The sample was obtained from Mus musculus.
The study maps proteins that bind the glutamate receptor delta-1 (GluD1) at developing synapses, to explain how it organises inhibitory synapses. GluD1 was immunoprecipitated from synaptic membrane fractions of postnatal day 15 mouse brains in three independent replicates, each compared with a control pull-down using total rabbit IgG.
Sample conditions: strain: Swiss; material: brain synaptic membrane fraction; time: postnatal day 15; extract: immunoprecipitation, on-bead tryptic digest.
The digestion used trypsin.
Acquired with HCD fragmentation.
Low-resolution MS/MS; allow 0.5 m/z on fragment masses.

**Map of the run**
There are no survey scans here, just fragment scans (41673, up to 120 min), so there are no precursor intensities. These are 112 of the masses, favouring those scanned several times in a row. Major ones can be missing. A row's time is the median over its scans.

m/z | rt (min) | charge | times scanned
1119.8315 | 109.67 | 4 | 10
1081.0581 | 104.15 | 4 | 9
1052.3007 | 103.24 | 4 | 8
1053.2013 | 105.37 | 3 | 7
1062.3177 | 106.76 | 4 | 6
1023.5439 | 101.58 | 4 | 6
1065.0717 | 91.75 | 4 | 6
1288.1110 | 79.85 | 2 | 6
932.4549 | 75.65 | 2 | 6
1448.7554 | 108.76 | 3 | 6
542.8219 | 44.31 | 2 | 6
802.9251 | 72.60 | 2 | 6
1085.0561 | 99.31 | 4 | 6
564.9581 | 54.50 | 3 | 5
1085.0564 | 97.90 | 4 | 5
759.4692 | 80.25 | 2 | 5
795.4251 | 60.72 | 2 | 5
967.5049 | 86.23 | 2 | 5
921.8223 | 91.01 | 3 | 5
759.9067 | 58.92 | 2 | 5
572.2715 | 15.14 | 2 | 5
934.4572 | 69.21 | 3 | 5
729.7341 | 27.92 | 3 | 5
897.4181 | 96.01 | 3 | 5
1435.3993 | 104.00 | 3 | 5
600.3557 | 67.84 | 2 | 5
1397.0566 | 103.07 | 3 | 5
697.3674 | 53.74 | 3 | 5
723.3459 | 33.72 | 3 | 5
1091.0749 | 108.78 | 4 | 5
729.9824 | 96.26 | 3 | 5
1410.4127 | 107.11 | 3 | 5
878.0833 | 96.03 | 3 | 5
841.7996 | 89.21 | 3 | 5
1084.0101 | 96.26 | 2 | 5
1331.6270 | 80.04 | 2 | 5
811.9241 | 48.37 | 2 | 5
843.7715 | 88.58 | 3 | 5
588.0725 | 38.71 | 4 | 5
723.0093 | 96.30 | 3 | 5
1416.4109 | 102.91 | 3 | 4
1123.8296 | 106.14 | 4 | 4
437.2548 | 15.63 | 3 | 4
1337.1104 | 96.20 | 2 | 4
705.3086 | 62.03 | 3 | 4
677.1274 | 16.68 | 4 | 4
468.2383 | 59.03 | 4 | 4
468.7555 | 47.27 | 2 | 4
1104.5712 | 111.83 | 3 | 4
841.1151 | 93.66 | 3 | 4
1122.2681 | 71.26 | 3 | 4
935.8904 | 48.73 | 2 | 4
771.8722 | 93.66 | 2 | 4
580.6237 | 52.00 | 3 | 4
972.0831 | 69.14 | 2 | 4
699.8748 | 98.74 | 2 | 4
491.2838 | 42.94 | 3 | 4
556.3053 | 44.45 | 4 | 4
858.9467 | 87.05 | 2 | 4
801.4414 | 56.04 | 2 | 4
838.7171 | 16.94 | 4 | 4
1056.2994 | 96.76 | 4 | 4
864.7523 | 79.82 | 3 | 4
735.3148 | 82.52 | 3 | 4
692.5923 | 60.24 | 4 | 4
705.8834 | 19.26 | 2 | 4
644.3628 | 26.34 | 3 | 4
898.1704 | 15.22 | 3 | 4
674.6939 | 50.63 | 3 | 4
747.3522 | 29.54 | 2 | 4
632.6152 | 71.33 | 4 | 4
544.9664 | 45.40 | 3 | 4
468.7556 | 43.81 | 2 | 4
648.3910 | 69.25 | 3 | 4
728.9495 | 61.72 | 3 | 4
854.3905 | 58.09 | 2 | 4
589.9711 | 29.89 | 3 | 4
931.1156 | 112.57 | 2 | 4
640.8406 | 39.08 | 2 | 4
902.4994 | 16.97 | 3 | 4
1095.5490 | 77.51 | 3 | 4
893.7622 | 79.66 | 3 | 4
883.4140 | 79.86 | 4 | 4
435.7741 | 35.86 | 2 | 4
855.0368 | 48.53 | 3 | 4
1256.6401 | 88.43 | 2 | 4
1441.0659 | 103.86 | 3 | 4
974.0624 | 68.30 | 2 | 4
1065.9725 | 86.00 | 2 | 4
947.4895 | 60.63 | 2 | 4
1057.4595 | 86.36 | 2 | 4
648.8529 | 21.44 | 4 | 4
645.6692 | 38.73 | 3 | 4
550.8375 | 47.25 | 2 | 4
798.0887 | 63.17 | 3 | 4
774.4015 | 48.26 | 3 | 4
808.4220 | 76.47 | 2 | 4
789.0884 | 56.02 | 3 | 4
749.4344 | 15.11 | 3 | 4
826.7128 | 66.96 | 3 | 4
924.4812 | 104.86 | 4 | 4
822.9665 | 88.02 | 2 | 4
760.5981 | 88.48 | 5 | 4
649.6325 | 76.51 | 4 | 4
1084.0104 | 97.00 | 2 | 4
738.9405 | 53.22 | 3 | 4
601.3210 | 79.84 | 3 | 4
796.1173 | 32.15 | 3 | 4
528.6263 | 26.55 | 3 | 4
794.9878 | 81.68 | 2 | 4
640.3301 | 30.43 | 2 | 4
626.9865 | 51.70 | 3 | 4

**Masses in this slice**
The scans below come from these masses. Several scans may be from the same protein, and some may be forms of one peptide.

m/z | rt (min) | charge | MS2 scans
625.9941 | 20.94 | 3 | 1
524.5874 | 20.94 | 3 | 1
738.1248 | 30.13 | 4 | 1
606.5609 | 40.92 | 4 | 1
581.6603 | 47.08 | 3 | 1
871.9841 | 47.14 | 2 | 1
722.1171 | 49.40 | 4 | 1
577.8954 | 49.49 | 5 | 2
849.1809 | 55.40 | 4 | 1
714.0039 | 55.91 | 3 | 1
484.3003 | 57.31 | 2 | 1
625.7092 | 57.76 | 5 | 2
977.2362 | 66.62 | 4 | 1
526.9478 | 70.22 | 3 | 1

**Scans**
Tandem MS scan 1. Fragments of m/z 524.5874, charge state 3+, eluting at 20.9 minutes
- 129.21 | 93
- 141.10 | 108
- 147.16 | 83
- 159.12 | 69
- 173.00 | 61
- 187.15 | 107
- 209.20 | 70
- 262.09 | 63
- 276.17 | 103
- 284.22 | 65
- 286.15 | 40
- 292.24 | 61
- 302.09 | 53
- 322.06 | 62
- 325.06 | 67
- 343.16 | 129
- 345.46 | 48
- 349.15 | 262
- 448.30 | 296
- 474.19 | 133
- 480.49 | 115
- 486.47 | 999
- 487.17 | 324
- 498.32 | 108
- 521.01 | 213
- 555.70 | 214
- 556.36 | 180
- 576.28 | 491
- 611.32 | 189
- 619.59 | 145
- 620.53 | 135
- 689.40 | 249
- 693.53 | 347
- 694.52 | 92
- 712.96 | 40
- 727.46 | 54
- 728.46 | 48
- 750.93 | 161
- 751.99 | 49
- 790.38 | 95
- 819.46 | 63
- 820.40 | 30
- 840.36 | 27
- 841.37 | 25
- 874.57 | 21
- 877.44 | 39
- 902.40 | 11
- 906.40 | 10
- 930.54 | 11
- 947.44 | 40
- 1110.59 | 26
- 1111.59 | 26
Interpretation: ADFQYQESQTRAK
Assignment confidence: very high
Alternative assignments: nothing close
Source protein: Protein FAM76A (Fam76a, Q922G2)
Peak assignments: 147.16: y1, 302.09: y5^2+, 819.46: y7, 947.44: y8, 474.19: y8^2+, 1110.59: y9, 555.70: y9^2+, 619.59: y10^2+, 693.53: y11^2+, 750.93: y12^2+, 187.15: b2, 129.21: y1-H2O, 159.12: a2, 820.40: y7 13C

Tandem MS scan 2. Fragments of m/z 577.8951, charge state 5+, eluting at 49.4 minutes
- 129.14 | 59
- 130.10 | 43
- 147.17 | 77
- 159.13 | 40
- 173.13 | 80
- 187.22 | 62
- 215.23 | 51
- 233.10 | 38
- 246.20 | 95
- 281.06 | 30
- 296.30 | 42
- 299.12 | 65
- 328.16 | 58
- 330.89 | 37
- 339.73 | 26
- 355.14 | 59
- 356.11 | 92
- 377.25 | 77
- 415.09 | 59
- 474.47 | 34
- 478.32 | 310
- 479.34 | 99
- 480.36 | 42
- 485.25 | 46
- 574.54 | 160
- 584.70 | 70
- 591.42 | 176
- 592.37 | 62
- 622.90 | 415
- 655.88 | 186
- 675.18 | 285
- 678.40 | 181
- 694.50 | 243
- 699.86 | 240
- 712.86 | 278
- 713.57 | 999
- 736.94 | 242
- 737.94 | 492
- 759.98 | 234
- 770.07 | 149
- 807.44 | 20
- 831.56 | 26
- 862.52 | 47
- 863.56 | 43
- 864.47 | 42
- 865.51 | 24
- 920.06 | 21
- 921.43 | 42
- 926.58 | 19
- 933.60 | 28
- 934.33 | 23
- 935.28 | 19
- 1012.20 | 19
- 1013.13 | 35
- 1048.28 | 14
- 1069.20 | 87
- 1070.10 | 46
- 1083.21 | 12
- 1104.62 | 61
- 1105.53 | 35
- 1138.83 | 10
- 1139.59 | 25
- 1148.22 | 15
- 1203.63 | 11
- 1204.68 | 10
Interpretation: IGQDYKGRVSVPTHPDDVGDASLTMVK
Assignment confidence: very high
Alternative assignments: nothing close
Source protein: Versican core protein (Vcan, Q62059)
Peak assignments: 147.17: y1, 246.20: y2, 377.25: y3, 478.32: y4, 591.42: y5, 296.30: y5^2+, 678.40: y6, 339.73: y6^2+, 921.43: y9, 299.12: b3, 1104.62: b10, 1203.63: b11, 770.07: b14^2+, 933.60: b17^2+, 622.90: b17^3+, 655.88: b18^3+, 1069.20: b20^2+, 736.94: b21^3+, 129.14: y1-H2O, 574.54: p-H2O^5+, 479.34: y4 13C, 592.37: y5 13C, 1105.53: b10 13C, 1204.68: b11 13C

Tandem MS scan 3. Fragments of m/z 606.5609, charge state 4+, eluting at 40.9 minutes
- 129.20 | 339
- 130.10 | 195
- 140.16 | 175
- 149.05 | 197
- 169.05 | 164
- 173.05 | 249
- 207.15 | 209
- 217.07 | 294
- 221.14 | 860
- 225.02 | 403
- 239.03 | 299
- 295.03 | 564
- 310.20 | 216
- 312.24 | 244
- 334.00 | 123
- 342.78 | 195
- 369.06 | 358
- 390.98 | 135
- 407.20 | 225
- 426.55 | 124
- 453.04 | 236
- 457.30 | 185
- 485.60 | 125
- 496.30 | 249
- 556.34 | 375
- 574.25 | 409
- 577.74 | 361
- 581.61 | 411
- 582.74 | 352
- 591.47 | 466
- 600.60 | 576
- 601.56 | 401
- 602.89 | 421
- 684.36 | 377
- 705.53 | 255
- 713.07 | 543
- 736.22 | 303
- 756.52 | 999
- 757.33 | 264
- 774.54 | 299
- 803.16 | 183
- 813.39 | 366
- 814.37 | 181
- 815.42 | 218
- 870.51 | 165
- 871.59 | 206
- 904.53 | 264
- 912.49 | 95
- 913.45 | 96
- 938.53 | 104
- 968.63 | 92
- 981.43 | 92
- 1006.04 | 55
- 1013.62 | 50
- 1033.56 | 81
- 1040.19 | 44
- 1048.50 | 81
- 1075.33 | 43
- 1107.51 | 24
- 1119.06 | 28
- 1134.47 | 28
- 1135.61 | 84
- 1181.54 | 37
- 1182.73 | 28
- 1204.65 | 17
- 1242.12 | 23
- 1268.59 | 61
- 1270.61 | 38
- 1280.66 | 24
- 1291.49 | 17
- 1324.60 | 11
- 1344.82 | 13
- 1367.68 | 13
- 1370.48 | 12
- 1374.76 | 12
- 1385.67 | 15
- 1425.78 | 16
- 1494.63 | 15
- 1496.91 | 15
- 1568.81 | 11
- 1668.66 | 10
Interpretation: KQEAVQEVSFDEEPGPPRGVPK
Assignment confidence: very high
Alternative assignments: nothing close
Source protein: Microtubule-associated serine/threonine-protein kinase 3 (Mast3, Q3U214)
Peak assignments: 904.53: y9, 453.04: y9^2+, 1033.56: y10, 581.61: y11^2+, 426.55: y12^3+, 713.07: y13^2+, 756.52: y14^2+, 870.51: y16^2+, 129.20: b2^2+, 457.30: b4, 684.36: b6, 342.78: b6^2+, 813.39: b7, 407.20: b7^2+, 912.49: b8, 574.25: b10^2+, 981.43: b9-H2O, 556.34: y5 or b5, 814.37: b7 13C

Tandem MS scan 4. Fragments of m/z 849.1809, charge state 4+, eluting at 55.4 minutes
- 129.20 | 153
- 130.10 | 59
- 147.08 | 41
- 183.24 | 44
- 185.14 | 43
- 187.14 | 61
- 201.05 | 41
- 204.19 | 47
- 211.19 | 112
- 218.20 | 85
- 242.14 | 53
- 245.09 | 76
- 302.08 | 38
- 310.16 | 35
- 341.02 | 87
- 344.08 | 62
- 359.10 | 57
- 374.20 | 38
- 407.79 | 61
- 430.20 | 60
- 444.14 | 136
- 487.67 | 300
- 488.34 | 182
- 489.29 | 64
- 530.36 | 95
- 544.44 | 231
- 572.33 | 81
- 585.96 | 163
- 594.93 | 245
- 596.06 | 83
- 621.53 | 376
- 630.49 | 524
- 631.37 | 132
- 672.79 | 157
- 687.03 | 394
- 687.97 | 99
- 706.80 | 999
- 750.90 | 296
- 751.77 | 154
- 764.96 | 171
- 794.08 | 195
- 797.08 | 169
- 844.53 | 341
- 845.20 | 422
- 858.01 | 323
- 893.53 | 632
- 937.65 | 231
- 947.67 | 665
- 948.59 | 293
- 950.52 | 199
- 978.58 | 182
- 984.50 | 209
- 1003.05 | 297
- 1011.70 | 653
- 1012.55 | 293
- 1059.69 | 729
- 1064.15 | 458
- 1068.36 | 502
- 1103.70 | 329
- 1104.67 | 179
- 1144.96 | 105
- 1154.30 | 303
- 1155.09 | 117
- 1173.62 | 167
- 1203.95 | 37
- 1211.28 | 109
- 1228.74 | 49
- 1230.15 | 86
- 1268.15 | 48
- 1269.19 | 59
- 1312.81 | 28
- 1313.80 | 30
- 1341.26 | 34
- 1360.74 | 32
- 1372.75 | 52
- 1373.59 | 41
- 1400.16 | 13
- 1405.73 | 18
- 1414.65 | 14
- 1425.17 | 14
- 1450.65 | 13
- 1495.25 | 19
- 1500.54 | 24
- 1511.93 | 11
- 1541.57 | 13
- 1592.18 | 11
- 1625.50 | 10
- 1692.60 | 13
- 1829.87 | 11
Interpretation: LRSFSMHDLTAIQGDEPVGHRPYQTLPEAK
Assignment confidence: high
Alternative assignments: nothing close
Source protein: Receptor expression-enhancing protein 3 (Reep3, Q99KK1)
Peak assignments: 147.08: y1, 218.20: y2, 444.14: y4, 797.08: y14^2+, 947.67: y17^2+, 1011.70: y18^2+, 1068.36: y19^2+, 1103.70: y20^2+, 1154.30: y21^2+, 1268.15: y23^2+, 430.20: b7^2+, 487.67: b8^2+, 544.44: b9^2+, 594.93: b10^2+, 630.49: b11^2+, 1372.75: b12, 687.03: b12^2+, 1500.54: b13, 750.90: b13^2+, 984.50: b26^3+, 129.20: y1-H2O, 201.05: y2-NH3, 585.96: b10-H2O^2+, 242.14: a2, 1373.59: b12 13C

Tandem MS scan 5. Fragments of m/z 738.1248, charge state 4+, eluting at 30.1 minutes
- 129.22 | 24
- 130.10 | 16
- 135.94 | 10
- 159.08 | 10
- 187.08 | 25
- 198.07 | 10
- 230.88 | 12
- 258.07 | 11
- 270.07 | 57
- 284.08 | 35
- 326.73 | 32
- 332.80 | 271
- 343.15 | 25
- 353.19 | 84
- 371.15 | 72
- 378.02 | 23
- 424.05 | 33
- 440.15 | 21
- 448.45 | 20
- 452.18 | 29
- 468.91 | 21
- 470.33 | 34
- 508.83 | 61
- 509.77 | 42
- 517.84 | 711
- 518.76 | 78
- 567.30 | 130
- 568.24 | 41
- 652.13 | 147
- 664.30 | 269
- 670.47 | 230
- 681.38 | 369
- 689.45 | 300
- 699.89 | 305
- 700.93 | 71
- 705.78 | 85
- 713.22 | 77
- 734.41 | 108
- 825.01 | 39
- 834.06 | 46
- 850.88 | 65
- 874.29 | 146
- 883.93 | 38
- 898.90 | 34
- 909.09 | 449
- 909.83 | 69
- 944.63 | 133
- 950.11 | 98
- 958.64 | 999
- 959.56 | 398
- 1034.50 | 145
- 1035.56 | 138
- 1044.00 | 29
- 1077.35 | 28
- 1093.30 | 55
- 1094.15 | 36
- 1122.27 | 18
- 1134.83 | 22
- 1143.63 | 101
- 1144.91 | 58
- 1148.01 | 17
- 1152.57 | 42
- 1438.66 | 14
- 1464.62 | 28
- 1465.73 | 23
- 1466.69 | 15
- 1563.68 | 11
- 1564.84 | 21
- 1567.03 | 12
Interpretation: TNHVSKEEAGVPRGEGPAVPGDTPPPTPR
Assignment confidence: very high
Alternative assignments: nothing close
Source protein: Liprin-alpha-3 (Ppfia3, P60469)
Peak assignments: 187.08: y3^2+, 470.33: y4, 567.30: y5, 284.08: y5^2+, 664.30: y6, 332.80: y6^2+, 1034.50: y10, 517.84: y10^2+, 850.88: y17^2+, 652.13: y20^3+, 353.19: b3, 270.07: b5^2+, 1152.57: b11, 825.01: b16^2+, 909.09: b18^2+, 958.64: b19^2+, 1093.30: b22^2+, 1143.63: b23^2+, 944.63: y28-NH3^3+ or y28-H2O^3+, 568.24: y5 13C

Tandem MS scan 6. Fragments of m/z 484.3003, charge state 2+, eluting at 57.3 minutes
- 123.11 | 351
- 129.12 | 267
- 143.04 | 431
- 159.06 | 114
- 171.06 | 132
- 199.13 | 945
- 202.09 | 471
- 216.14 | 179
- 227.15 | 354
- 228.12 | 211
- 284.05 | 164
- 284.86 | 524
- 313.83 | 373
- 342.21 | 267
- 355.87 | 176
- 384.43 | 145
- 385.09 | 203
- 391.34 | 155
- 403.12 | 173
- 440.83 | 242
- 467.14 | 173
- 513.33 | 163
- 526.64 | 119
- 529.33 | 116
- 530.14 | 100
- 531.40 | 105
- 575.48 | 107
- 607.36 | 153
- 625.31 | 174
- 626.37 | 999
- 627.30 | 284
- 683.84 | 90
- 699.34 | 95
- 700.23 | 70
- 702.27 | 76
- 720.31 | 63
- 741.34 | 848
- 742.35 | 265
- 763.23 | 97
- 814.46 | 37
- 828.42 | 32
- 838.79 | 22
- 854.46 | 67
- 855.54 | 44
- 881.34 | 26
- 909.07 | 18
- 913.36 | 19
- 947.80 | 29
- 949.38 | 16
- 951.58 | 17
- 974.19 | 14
Interpretation: LIDKIHTK
Assignment confidence: high
Alternative assignments: nothing close
Source protein: Coiled-coil domain-containing protein 183 (Ccdc183, A2AJB1)
Peak assignments: 385.09: y3, 626.37: y5, 313.83: y5^2+, 741.34: y6, 854.46: y7, 227.15: b2, 342.21: b3, 720.31: b6, 129.12: y1-H2O, 702.27: b6-H2O, 199.13: a2, 627.30: y5 13C, 742.35: y6 13C, 855.54: y7 13C

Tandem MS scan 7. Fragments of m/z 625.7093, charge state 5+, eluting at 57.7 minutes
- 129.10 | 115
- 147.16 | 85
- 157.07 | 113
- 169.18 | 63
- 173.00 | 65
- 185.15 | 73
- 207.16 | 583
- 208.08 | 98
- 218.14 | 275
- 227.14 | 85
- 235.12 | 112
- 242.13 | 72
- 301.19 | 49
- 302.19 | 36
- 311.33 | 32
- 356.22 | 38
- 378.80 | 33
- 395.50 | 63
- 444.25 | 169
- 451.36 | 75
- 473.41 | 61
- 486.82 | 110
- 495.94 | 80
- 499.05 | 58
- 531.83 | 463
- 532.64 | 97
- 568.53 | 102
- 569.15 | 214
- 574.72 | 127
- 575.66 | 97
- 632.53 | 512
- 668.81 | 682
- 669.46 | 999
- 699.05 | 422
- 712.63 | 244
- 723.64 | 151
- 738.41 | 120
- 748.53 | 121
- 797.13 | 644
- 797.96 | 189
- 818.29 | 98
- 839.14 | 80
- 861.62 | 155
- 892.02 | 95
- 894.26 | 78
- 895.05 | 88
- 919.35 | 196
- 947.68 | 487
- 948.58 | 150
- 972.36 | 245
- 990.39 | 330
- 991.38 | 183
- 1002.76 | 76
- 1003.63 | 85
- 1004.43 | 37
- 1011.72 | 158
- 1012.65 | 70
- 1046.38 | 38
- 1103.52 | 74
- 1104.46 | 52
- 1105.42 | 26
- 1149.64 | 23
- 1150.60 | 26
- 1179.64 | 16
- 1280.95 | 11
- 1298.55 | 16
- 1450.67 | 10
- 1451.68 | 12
Compared with scan 4, the neutral mass is about 269.18 Da lighter. The peaks in common include that scan's y1, y2, y4, y14^2+, y17^2+ and y18^2+. Shifted by that mass, divided by the ion's charge: scan 4's b11^2+ to 495.94 (b9^2+ here).
Interpretation: SFSMHDLTAIQGDEPVGHRPYQTLPEAK
Assignment confidence: very high
Alternative assignments: nothing close
Source protein: Receptor expression-enhancing protein 3 (Reep3, Q99KK1)
Peak assignments: 147.16: y1, 218.14: y2, 444.25: y4, 1046.38: y9, 699.05: y12^2+, 748.53: y13^2+, 797.13: y14^2+, 531.83: y14^3+, 861.62: y15^2+, 574.72: y15^3+, 947.68: y17^2+, 1011.72: y18^2+, 712.63: y19^3+, 235.12: b2, 227.14: b4^2+, 818.29: b7, 919.35: b8, 990.39: b9, 495.94: b9^2+, 129.10: y1-H2O, 668.81: y18-H2O^3+, 972.36: b9-H2O, 207.16: a2, 991.38: b9 13C

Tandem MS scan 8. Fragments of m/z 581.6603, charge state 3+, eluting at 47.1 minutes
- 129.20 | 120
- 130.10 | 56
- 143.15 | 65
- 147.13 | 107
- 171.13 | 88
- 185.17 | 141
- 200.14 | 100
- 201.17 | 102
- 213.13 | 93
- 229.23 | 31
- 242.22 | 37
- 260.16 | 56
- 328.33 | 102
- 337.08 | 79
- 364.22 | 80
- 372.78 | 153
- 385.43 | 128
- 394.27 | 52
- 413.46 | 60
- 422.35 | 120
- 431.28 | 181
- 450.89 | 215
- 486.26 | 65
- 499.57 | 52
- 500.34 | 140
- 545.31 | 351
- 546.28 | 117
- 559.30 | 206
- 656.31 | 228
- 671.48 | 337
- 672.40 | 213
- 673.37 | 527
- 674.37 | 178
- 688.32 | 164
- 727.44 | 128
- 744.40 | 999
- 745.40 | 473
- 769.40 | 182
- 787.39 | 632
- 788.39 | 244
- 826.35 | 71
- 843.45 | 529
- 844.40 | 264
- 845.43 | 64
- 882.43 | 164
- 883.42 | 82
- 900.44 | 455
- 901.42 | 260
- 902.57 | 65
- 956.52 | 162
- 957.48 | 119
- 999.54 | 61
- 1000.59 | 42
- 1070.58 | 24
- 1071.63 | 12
Interpretation: DIKETTVLVAQNGNIK
Assignment confidence: very high
Alternative assignments: nothing close
Source protein: Versican core protein (Vcan, Q62059)
Peak assignments: 147.13: y1, 260.16: y2, 431.28: y4, 545.31: y5, 673.37: y6, 337.08: y6^2+, 744.40: y7, 372.78: y7^2+, 843.45: y8, 422.35: y8^2+, 956.52: y9, 229.23: b2, 486.26: b4, 688.32: b6, 787.39: b7, 394.27: b7^2+, 900.44: b8, 450.89: b8^2+, 999.54: b9, 500.34: b9^2+, 1070.58: b10, 242.22: y2-H2O, 656.31: y6-NH3, 727.44: y7-NH3, 826.35: y8-NH3, 769.40: b7-H2O, 882.43: b8-H2O, 201.17: a2, 559.30: a5, 546.28: y5 13C, 674.37: y6 13C, 745.40: y7 13C, 788.39: b7 13C, 844.40: y8 13C, 883.42: b8-H2O 13C, 901.42: b8 13C, 957.48: y9 13C, 1000.59: b9 13C, 1071.63: b10 13C

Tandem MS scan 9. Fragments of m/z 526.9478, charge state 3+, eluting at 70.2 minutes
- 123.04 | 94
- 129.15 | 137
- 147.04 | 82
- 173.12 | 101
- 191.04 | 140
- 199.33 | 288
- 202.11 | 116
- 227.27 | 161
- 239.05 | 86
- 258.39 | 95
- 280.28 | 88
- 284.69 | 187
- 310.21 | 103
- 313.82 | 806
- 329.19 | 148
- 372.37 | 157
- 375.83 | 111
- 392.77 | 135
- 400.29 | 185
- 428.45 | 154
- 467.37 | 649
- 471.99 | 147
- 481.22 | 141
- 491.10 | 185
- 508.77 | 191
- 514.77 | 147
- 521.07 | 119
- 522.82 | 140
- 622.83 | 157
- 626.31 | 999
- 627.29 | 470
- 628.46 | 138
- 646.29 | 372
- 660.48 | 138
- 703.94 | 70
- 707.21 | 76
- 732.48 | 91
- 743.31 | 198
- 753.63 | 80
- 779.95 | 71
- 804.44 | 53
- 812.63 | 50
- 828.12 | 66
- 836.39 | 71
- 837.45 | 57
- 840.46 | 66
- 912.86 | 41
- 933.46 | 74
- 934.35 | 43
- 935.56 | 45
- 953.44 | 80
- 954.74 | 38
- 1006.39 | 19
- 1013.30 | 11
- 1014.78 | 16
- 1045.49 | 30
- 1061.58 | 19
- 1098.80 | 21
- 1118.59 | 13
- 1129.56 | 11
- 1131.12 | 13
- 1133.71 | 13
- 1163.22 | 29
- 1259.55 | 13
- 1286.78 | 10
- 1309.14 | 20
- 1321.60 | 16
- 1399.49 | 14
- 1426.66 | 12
Interpretation: AFGLEQPPLPEAPGR
Assignment confidence: very high
Alternative assignments: nothing close
Source protein: NMDA receptor synaptonuclear signaling and neuronal migration factor (Nsmf, Q99NF2)
Peak assignments: 329.19: y3, 400.29: y4, 626.31: y6, 313.82: y6^2+, 836.39: y8, 933.46: y9, 467.37: y9^2+, 1061.58: y10, 646.29: b6, 743.31: b7, 372.37: b7^2+, 840.46: b8, 953.44: b9, 202.11: b2-NH3, 935.56: b9-H2O, 191.04: a2, 521.07: p-H2O^3+, 627.29: y6 13C, 934.35: y9 13C

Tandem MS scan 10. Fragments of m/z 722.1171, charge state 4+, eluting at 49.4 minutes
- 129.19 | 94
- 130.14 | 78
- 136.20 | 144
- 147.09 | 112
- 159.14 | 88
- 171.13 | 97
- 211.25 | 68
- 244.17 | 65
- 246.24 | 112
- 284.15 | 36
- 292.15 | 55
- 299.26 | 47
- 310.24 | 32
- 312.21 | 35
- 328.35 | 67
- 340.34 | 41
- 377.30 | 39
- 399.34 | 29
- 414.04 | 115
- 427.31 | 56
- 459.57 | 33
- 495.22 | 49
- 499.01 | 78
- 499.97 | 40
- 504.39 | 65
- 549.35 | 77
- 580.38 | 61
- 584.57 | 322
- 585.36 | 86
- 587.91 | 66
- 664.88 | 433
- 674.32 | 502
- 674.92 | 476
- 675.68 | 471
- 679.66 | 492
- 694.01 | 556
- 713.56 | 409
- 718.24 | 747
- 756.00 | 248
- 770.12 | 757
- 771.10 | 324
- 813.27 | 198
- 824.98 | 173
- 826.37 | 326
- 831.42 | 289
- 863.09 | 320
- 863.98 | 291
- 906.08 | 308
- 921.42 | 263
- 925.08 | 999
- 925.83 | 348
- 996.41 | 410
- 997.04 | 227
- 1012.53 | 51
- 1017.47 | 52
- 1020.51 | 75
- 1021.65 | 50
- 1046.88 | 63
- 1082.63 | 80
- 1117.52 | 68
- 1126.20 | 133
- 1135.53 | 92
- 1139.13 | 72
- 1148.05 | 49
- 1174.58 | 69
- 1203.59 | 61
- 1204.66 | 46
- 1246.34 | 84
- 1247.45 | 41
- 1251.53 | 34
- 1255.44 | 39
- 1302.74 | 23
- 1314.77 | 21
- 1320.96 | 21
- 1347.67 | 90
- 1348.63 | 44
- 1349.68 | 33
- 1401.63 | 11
Same neutral mass as scan 2, at another charge and at about the same time. Shared peaks include that scan's b3, b11, b14^2+, y1, y2, y3 and y9.
Interpretation: IGQDYKGRVSVPTHPDDVGDASLTMVK
Assignment confidence: very high
Alternative assignments: nothing close
Source protein: Versican core protein (Vcan, Q62059)
Peak assignments: 147.09: y1, 246.24: y2, 377.30: y3, 921.42: y9, 1020.51: y10, 1135.53: y11, 1347.67: y13, 674.32: y13^2+, 824.98: y23^3+, 863.09: y24^3+, 906.08: y25^3+, 171.13: b2, 299.26: b3, 414.04: b4, 1017.47: b9, 1203.59: b11, 1401.63: b13, 770.12: b14^2+, 584.57: b16^3+, 1148.05: b22^2+, 1255.44: b24^2+, 1320.96: b25^2+, 129.19: y1-H2O, 1117.52: y11-H2O, 1139.13: b22-H2O^2+, 1246.34: b24-H2O^2+, 831.42: b24-H2O^3+ or b24-NH3^3+, 136.20: imm(Y), 1021.65: y10 13C, 1348.63: y13 13C

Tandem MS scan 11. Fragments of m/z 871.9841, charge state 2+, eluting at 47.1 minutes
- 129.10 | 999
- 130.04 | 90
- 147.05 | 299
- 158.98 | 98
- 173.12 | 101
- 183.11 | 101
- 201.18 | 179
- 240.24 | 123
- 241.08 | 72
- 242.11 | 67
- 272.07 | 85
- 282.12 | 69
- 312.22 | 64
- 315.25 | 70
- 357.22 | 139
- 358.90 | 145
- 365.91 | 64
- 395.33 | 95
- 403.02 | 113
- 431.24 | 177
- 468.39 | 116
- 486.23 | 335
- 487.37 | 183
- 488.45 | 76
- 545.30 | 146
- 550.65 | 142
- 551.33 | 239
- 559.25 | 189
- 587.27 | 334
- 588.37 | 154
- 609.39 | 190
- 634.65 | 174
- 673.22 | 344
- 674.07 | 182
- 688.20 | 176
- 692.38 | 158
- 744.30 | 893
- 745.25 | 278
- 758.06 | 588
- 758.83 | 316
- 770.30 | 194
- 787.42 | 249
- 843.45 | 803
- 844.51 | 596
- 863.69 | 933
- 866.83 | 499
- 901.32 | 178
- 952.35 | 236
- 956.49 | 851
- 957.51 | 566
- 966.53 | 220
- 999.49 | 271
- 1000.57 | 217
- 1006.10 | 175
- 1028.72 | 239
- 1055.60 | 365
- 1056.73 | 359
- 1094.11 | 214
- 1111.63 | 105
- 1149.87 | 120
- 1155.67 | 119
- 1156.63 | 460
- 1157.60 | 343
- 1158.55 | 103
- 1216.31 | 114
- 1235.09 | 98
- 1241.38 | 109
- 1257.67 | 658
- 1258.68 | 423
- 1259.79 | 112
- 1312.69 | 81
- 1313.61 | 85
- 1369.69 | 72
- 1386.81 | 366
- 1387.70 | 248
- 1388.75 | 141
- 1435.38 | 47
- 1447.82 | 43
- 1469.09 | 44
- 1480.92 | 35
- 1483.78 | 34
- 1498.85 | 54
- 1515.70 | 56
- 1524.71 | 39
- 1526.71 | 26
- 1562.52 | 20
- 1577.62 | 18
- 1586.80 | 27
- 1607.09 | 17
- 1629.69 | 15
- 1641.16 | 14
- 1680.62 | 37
Same neutral mass as scan 8, in a different charge state and at about the same time. Shared peaks include that scan's b9, y1, y4, y5, y6, y7, y8 and y9.
Interpretation: DIKETTVLVAQNGNIK
Assignment confidence: very high
Alternative assignments: nothing close
Source protein: Versican core protein (Vcan, Q62059)
Peak assignments: 147.05: y1, 431.24: y4, 545.30: y5, 673.22: y6, 744.30: y7, 843.45: y8, 956.49: y9, 1055.60: y10, 1156.63: y11, 1257.67: y12, 1386.81: y13, 758.06: y14^2+, 357.22: b3, 486.23: b4, 587.27: b5, 688.20: b6, 787.42: b7, 999.49: b9, 1312.69: b12, 1483.78: b14, 129.10: y1-H2O, 770.30: b7-NH3, 201.18: a2, 559.25: a5, 588.37: b5 13C, 674.07: y6 13C, 745.25: y7 13C, 957.51: y9 13C, 1000.57: b9 13C, 1157.60: y11 13C, 1258.68: y12 13C, 1387.70: y13 13C

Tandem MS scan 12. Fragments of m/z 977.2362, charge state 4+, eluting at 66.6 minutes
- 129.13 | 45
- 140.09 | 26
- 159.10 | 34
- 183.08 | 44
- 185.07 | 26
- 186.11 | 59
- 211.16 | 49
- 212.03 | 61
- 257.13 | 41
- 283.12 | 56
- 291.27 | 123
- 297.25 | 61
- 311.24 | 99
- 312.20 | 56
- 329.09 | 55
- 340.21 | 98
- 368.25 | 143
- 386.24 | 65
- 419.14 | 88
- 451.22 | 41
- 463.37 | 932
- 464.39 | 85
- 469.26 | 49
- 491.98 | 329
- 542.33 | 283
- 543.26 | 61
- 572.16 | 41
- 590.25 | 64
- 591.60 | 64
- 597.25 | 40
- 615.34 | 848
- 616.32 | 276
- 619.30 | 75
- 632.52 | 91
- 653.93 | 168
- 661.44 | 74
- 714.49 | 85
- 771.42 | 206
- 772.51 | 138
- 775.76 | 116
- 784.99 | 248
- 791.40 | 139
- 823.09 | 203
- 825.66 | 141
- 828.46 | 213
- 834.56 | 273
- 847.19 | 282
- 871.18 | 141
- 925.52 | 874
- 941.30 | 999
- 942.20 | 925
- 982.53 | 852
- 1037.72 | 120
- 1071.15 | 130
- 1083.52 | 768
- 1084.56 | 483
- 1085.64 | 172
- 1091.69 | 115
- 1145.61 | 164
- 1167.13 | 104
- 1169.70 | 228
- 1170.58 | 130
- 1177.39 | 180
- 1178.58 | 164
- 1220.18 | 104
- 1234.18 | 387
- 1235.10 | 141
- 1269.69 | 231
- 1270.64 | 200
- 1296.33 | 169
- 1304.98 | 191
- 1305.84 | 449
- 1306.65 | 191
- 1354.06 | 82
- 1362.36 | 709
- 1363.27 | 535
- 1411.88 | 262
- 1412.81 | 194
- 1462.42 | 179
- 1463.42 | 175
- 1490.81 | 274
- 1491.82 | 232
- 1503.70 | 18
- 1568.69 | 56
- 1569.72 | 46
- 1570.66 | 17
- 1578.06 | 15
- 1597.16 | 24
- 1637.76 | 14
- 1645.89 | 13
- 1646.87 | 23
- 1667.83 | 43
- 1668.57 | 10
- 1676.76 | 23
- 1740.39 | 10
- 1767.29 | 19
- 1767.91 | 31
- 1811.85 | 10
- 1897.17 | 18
Interpretation: YLRSVGDGETVEFDVVEGEKGAEAANVTGPGGVPVQGSK picked at isotope +1
Assignment confidence: high
Alternative assignments: nothing close
Source protein: Y-box-binding protein 1 (Ybx1, P62960)
Peak assignments: 291.27: y3, 419.14: y4, 615.34: y6, 714.49: y7, 771.42: y8, 386.24: y8^2+, 828.46: y9, 925.52: y10, 463.37: y10^2+, 982.53: y11, 491.98: y11^2+, 1083.52: y12, 542.33: y12^2+, 619.30: b5, 791.40: b7, 653.93: b12^2+, 1568.69: b14, 784.99: b14^2+, 1667.83: b15, 834.56: b15^2+, 1169.70: b22^2+, 1234.18: b23^2+, 823.09: b23^3+, 1269.69: b24^2+, 1304.98: b25^2+, 1362.36: b26^2+, 1411.88: b27^2+, 1462.42: b28^2+, 1490.81: b29^2+, 129.13: y1-H2O, 597.25: y6-H2O, 1296.33: b25-H2O^2+, 616.32: y6 13C, 1084.56: y12 13C, 1569.72: b14 13C

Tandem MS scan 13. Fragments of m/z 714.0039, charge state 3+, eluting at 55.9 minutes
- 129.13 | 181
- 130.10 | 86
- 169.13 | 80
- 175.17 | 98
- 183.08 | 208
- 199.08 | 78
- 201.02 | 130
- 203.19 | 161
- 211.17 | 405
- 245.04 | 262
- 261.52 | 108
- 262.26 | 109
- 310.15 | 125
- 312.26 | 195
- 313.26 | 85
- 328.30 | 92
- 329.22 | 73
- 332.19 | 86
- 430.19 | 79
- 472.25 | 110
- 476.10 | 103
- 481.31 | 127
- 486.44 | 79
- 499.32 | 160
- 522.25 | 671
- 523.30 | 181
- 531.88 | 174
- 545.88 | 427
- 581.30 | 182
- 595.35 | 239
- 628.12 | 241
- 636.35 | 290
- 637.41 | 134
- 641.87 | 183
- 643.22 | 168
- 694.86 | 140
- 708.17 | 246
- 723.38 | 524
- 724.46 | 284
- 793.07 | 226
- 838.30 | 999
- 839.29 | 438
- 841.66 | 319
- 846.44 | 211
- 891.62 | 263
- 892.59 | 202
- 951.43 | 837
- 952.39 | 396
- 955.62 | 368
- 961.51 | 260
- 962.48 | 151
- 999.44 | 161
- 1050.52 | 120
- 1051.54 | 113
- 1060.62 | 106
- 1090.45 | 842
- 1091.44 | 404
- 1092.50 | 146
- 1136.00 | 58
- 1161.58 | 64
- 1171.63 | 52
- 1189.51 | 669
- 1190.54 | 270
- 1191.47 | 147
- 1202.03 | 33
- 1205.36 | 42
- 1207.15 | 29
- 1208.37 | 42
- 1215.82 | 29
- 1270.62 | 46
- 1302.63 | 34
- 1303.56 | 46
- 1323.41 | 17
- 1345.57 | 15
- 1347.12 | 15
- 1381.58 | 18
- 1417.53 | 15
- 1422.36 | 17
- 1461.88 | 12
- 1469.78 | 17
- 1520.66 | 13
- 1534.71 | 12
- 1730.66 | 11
Interpretation: TRIQEMSDEVLDSNPYSR
Assignment confidence: very high
Alternative assignments: nothing close
Source protein: Ubiquitin-like modifier-activating enzyme 5 (Uba5, Q8VE47)
Peak assignments: 175.17: y1, 262.26: y2, 522.25: y4, 261.52: y4^2+, 636.35: y5, 723.38: y6, 838.30: y7, 951.43: y8, 1050.52: y9, 1381.58: y12, 499.32: b4, 846.44: b7, 961.51: b8, 1090.45: b9, 545.88: b9^2+, 1189.51: b10, 595.35: b10^2+, 1302.63: b11, 245.04: y2-NH3, 581.30: y10-H2O^2+, 1171.63: b10-H2O, 481.31: b4-H2O or b8^2+, 708.17: p-H2O^3+, 523.30: y4 13C, 637.41: y5 13C, 724.46: y6 13C, 839.29: y7 13C, 952.39: y8 13C, 962.48: b8 13C, 1091.44: b9 13C, 1190.54: b10 13C

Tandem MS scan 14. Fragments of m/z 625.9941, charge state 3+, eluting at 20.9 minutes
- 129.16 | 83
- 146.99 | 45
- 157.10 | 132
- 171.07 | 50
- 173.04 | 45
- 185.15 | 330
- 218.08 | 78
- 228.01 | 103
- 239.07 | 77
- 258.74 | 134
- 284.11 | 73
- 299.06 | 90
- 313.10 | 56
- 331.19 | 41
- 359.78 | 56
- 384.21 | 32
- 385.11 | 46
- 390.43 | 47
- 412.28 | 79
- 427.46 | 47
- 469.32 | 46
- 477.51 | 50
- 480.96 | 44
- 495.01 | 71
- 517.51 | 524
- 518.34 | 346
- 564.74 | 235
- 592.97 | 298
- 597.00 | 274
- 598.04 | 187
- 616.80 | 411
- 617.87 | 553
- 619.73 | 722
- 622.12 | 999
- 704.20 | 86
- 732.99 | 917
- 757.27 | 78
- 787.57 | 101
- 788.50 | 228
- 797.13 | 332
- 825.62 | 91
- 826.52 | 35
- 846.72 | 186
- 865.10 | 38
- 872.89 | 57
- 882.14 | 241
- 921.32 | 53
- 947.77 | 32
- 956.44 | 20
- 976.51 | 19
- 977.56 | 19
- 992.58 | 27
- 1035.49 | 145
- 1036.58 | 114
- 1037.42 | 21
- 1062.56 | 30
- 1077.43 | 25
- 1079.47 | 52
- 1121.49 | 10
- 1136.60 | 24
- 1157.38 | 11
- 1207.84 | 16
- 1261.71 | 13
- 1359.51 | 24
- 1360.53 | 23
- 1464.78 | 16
Interpretation: IAVQGAEATPGTPGHARKD
Assignment confidence: very high
Alternative assignments: nothing close
Source protein: Microtubule-associated serine/threonine-protein kinase 3 (Mast3, Q3U214)
Peak assignments: 1035.49: y10, 1136.60: y11, 704.20: y14^2+, 1464.78: y15, 732.99: y15^2+, 797.13: y16^2+, 846.72: y17^2+, 564.74: y17^3+, 882.14: y18^2+, 185.15: b2, 284.11: b3, 412.28: b4, 469.32: b5, 872.89: y18-H2O^2+, 1079.47: b12-NH3, 616.80: b14-H2O^2+, 157.10: a2, 1036.58: y10 13C

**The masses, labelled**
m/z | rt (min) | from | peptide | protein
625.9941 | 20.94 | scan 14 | IAVQGAEATPGTPGHARKD | Mast3
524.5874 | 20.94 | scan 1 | ADFQYQESQTRAK | Fam76a
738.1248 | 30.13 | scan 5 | TNHVSKEEAGVPRGEGPAVPGDTPPPTPR | Ppfia3
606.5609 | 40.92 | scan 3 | KQEAVQEVSFDEEPGPPRGVPK | Mast3
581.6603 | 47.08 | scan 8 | DIKETTVLVAQNGNIK | Vcan
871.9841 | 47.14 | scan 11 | DIKETTVLVAQNGNIK | Vcan
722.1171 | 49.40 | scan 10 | IGQDYKGRVSVPTHPDDVGDASLTMVK | Vcan
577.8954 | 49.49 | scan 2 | IGQDYKGRVSVPTHPDDVGDASLTMVK | Vcan
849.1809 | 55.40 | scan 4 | LRSFSMHDLTAIQGDEPVGHRPYQTLPEAK | Reep3
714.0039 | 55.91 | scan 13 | TRIQEMSDEVLDSNPYSR | Uba5
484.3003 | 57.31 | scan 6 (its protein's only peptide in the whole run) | LIDKIHTK | Ccdc183 (rests on one peptide)
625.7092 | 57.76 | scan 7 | SFSMHDLTAIQGDEPVGHRPYQTLPEAK | Reep3
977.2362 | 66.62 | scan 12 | YLRSVGDGETVEFDVVEGEKGAEAANVTGPGGVPVQGSK picked at isotope +1 | Ybx1
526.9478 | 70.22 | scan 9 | AFGLEQPPLPEAPGR | Nsmf

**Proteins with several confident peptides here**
- Scans 2, 8, 10 and 11: 2 peptides of Versican core protein (Vcan, Q62059). These scans cover residues 77-119 of its 3357 residues.
- Scans 3 and 14: 2 peptides of Microtubule-associated serine/threonine-protein kinase 3 (Mast3, Q3U214). These scans cover residues 1281-1321 of its 1321 residues.
- Scans 4 and 7: 2 peptides of Receptor expression-enhancing protein 3 (Reep3, Q99KK1). These scans cover residues 148-177 of its 254 residues.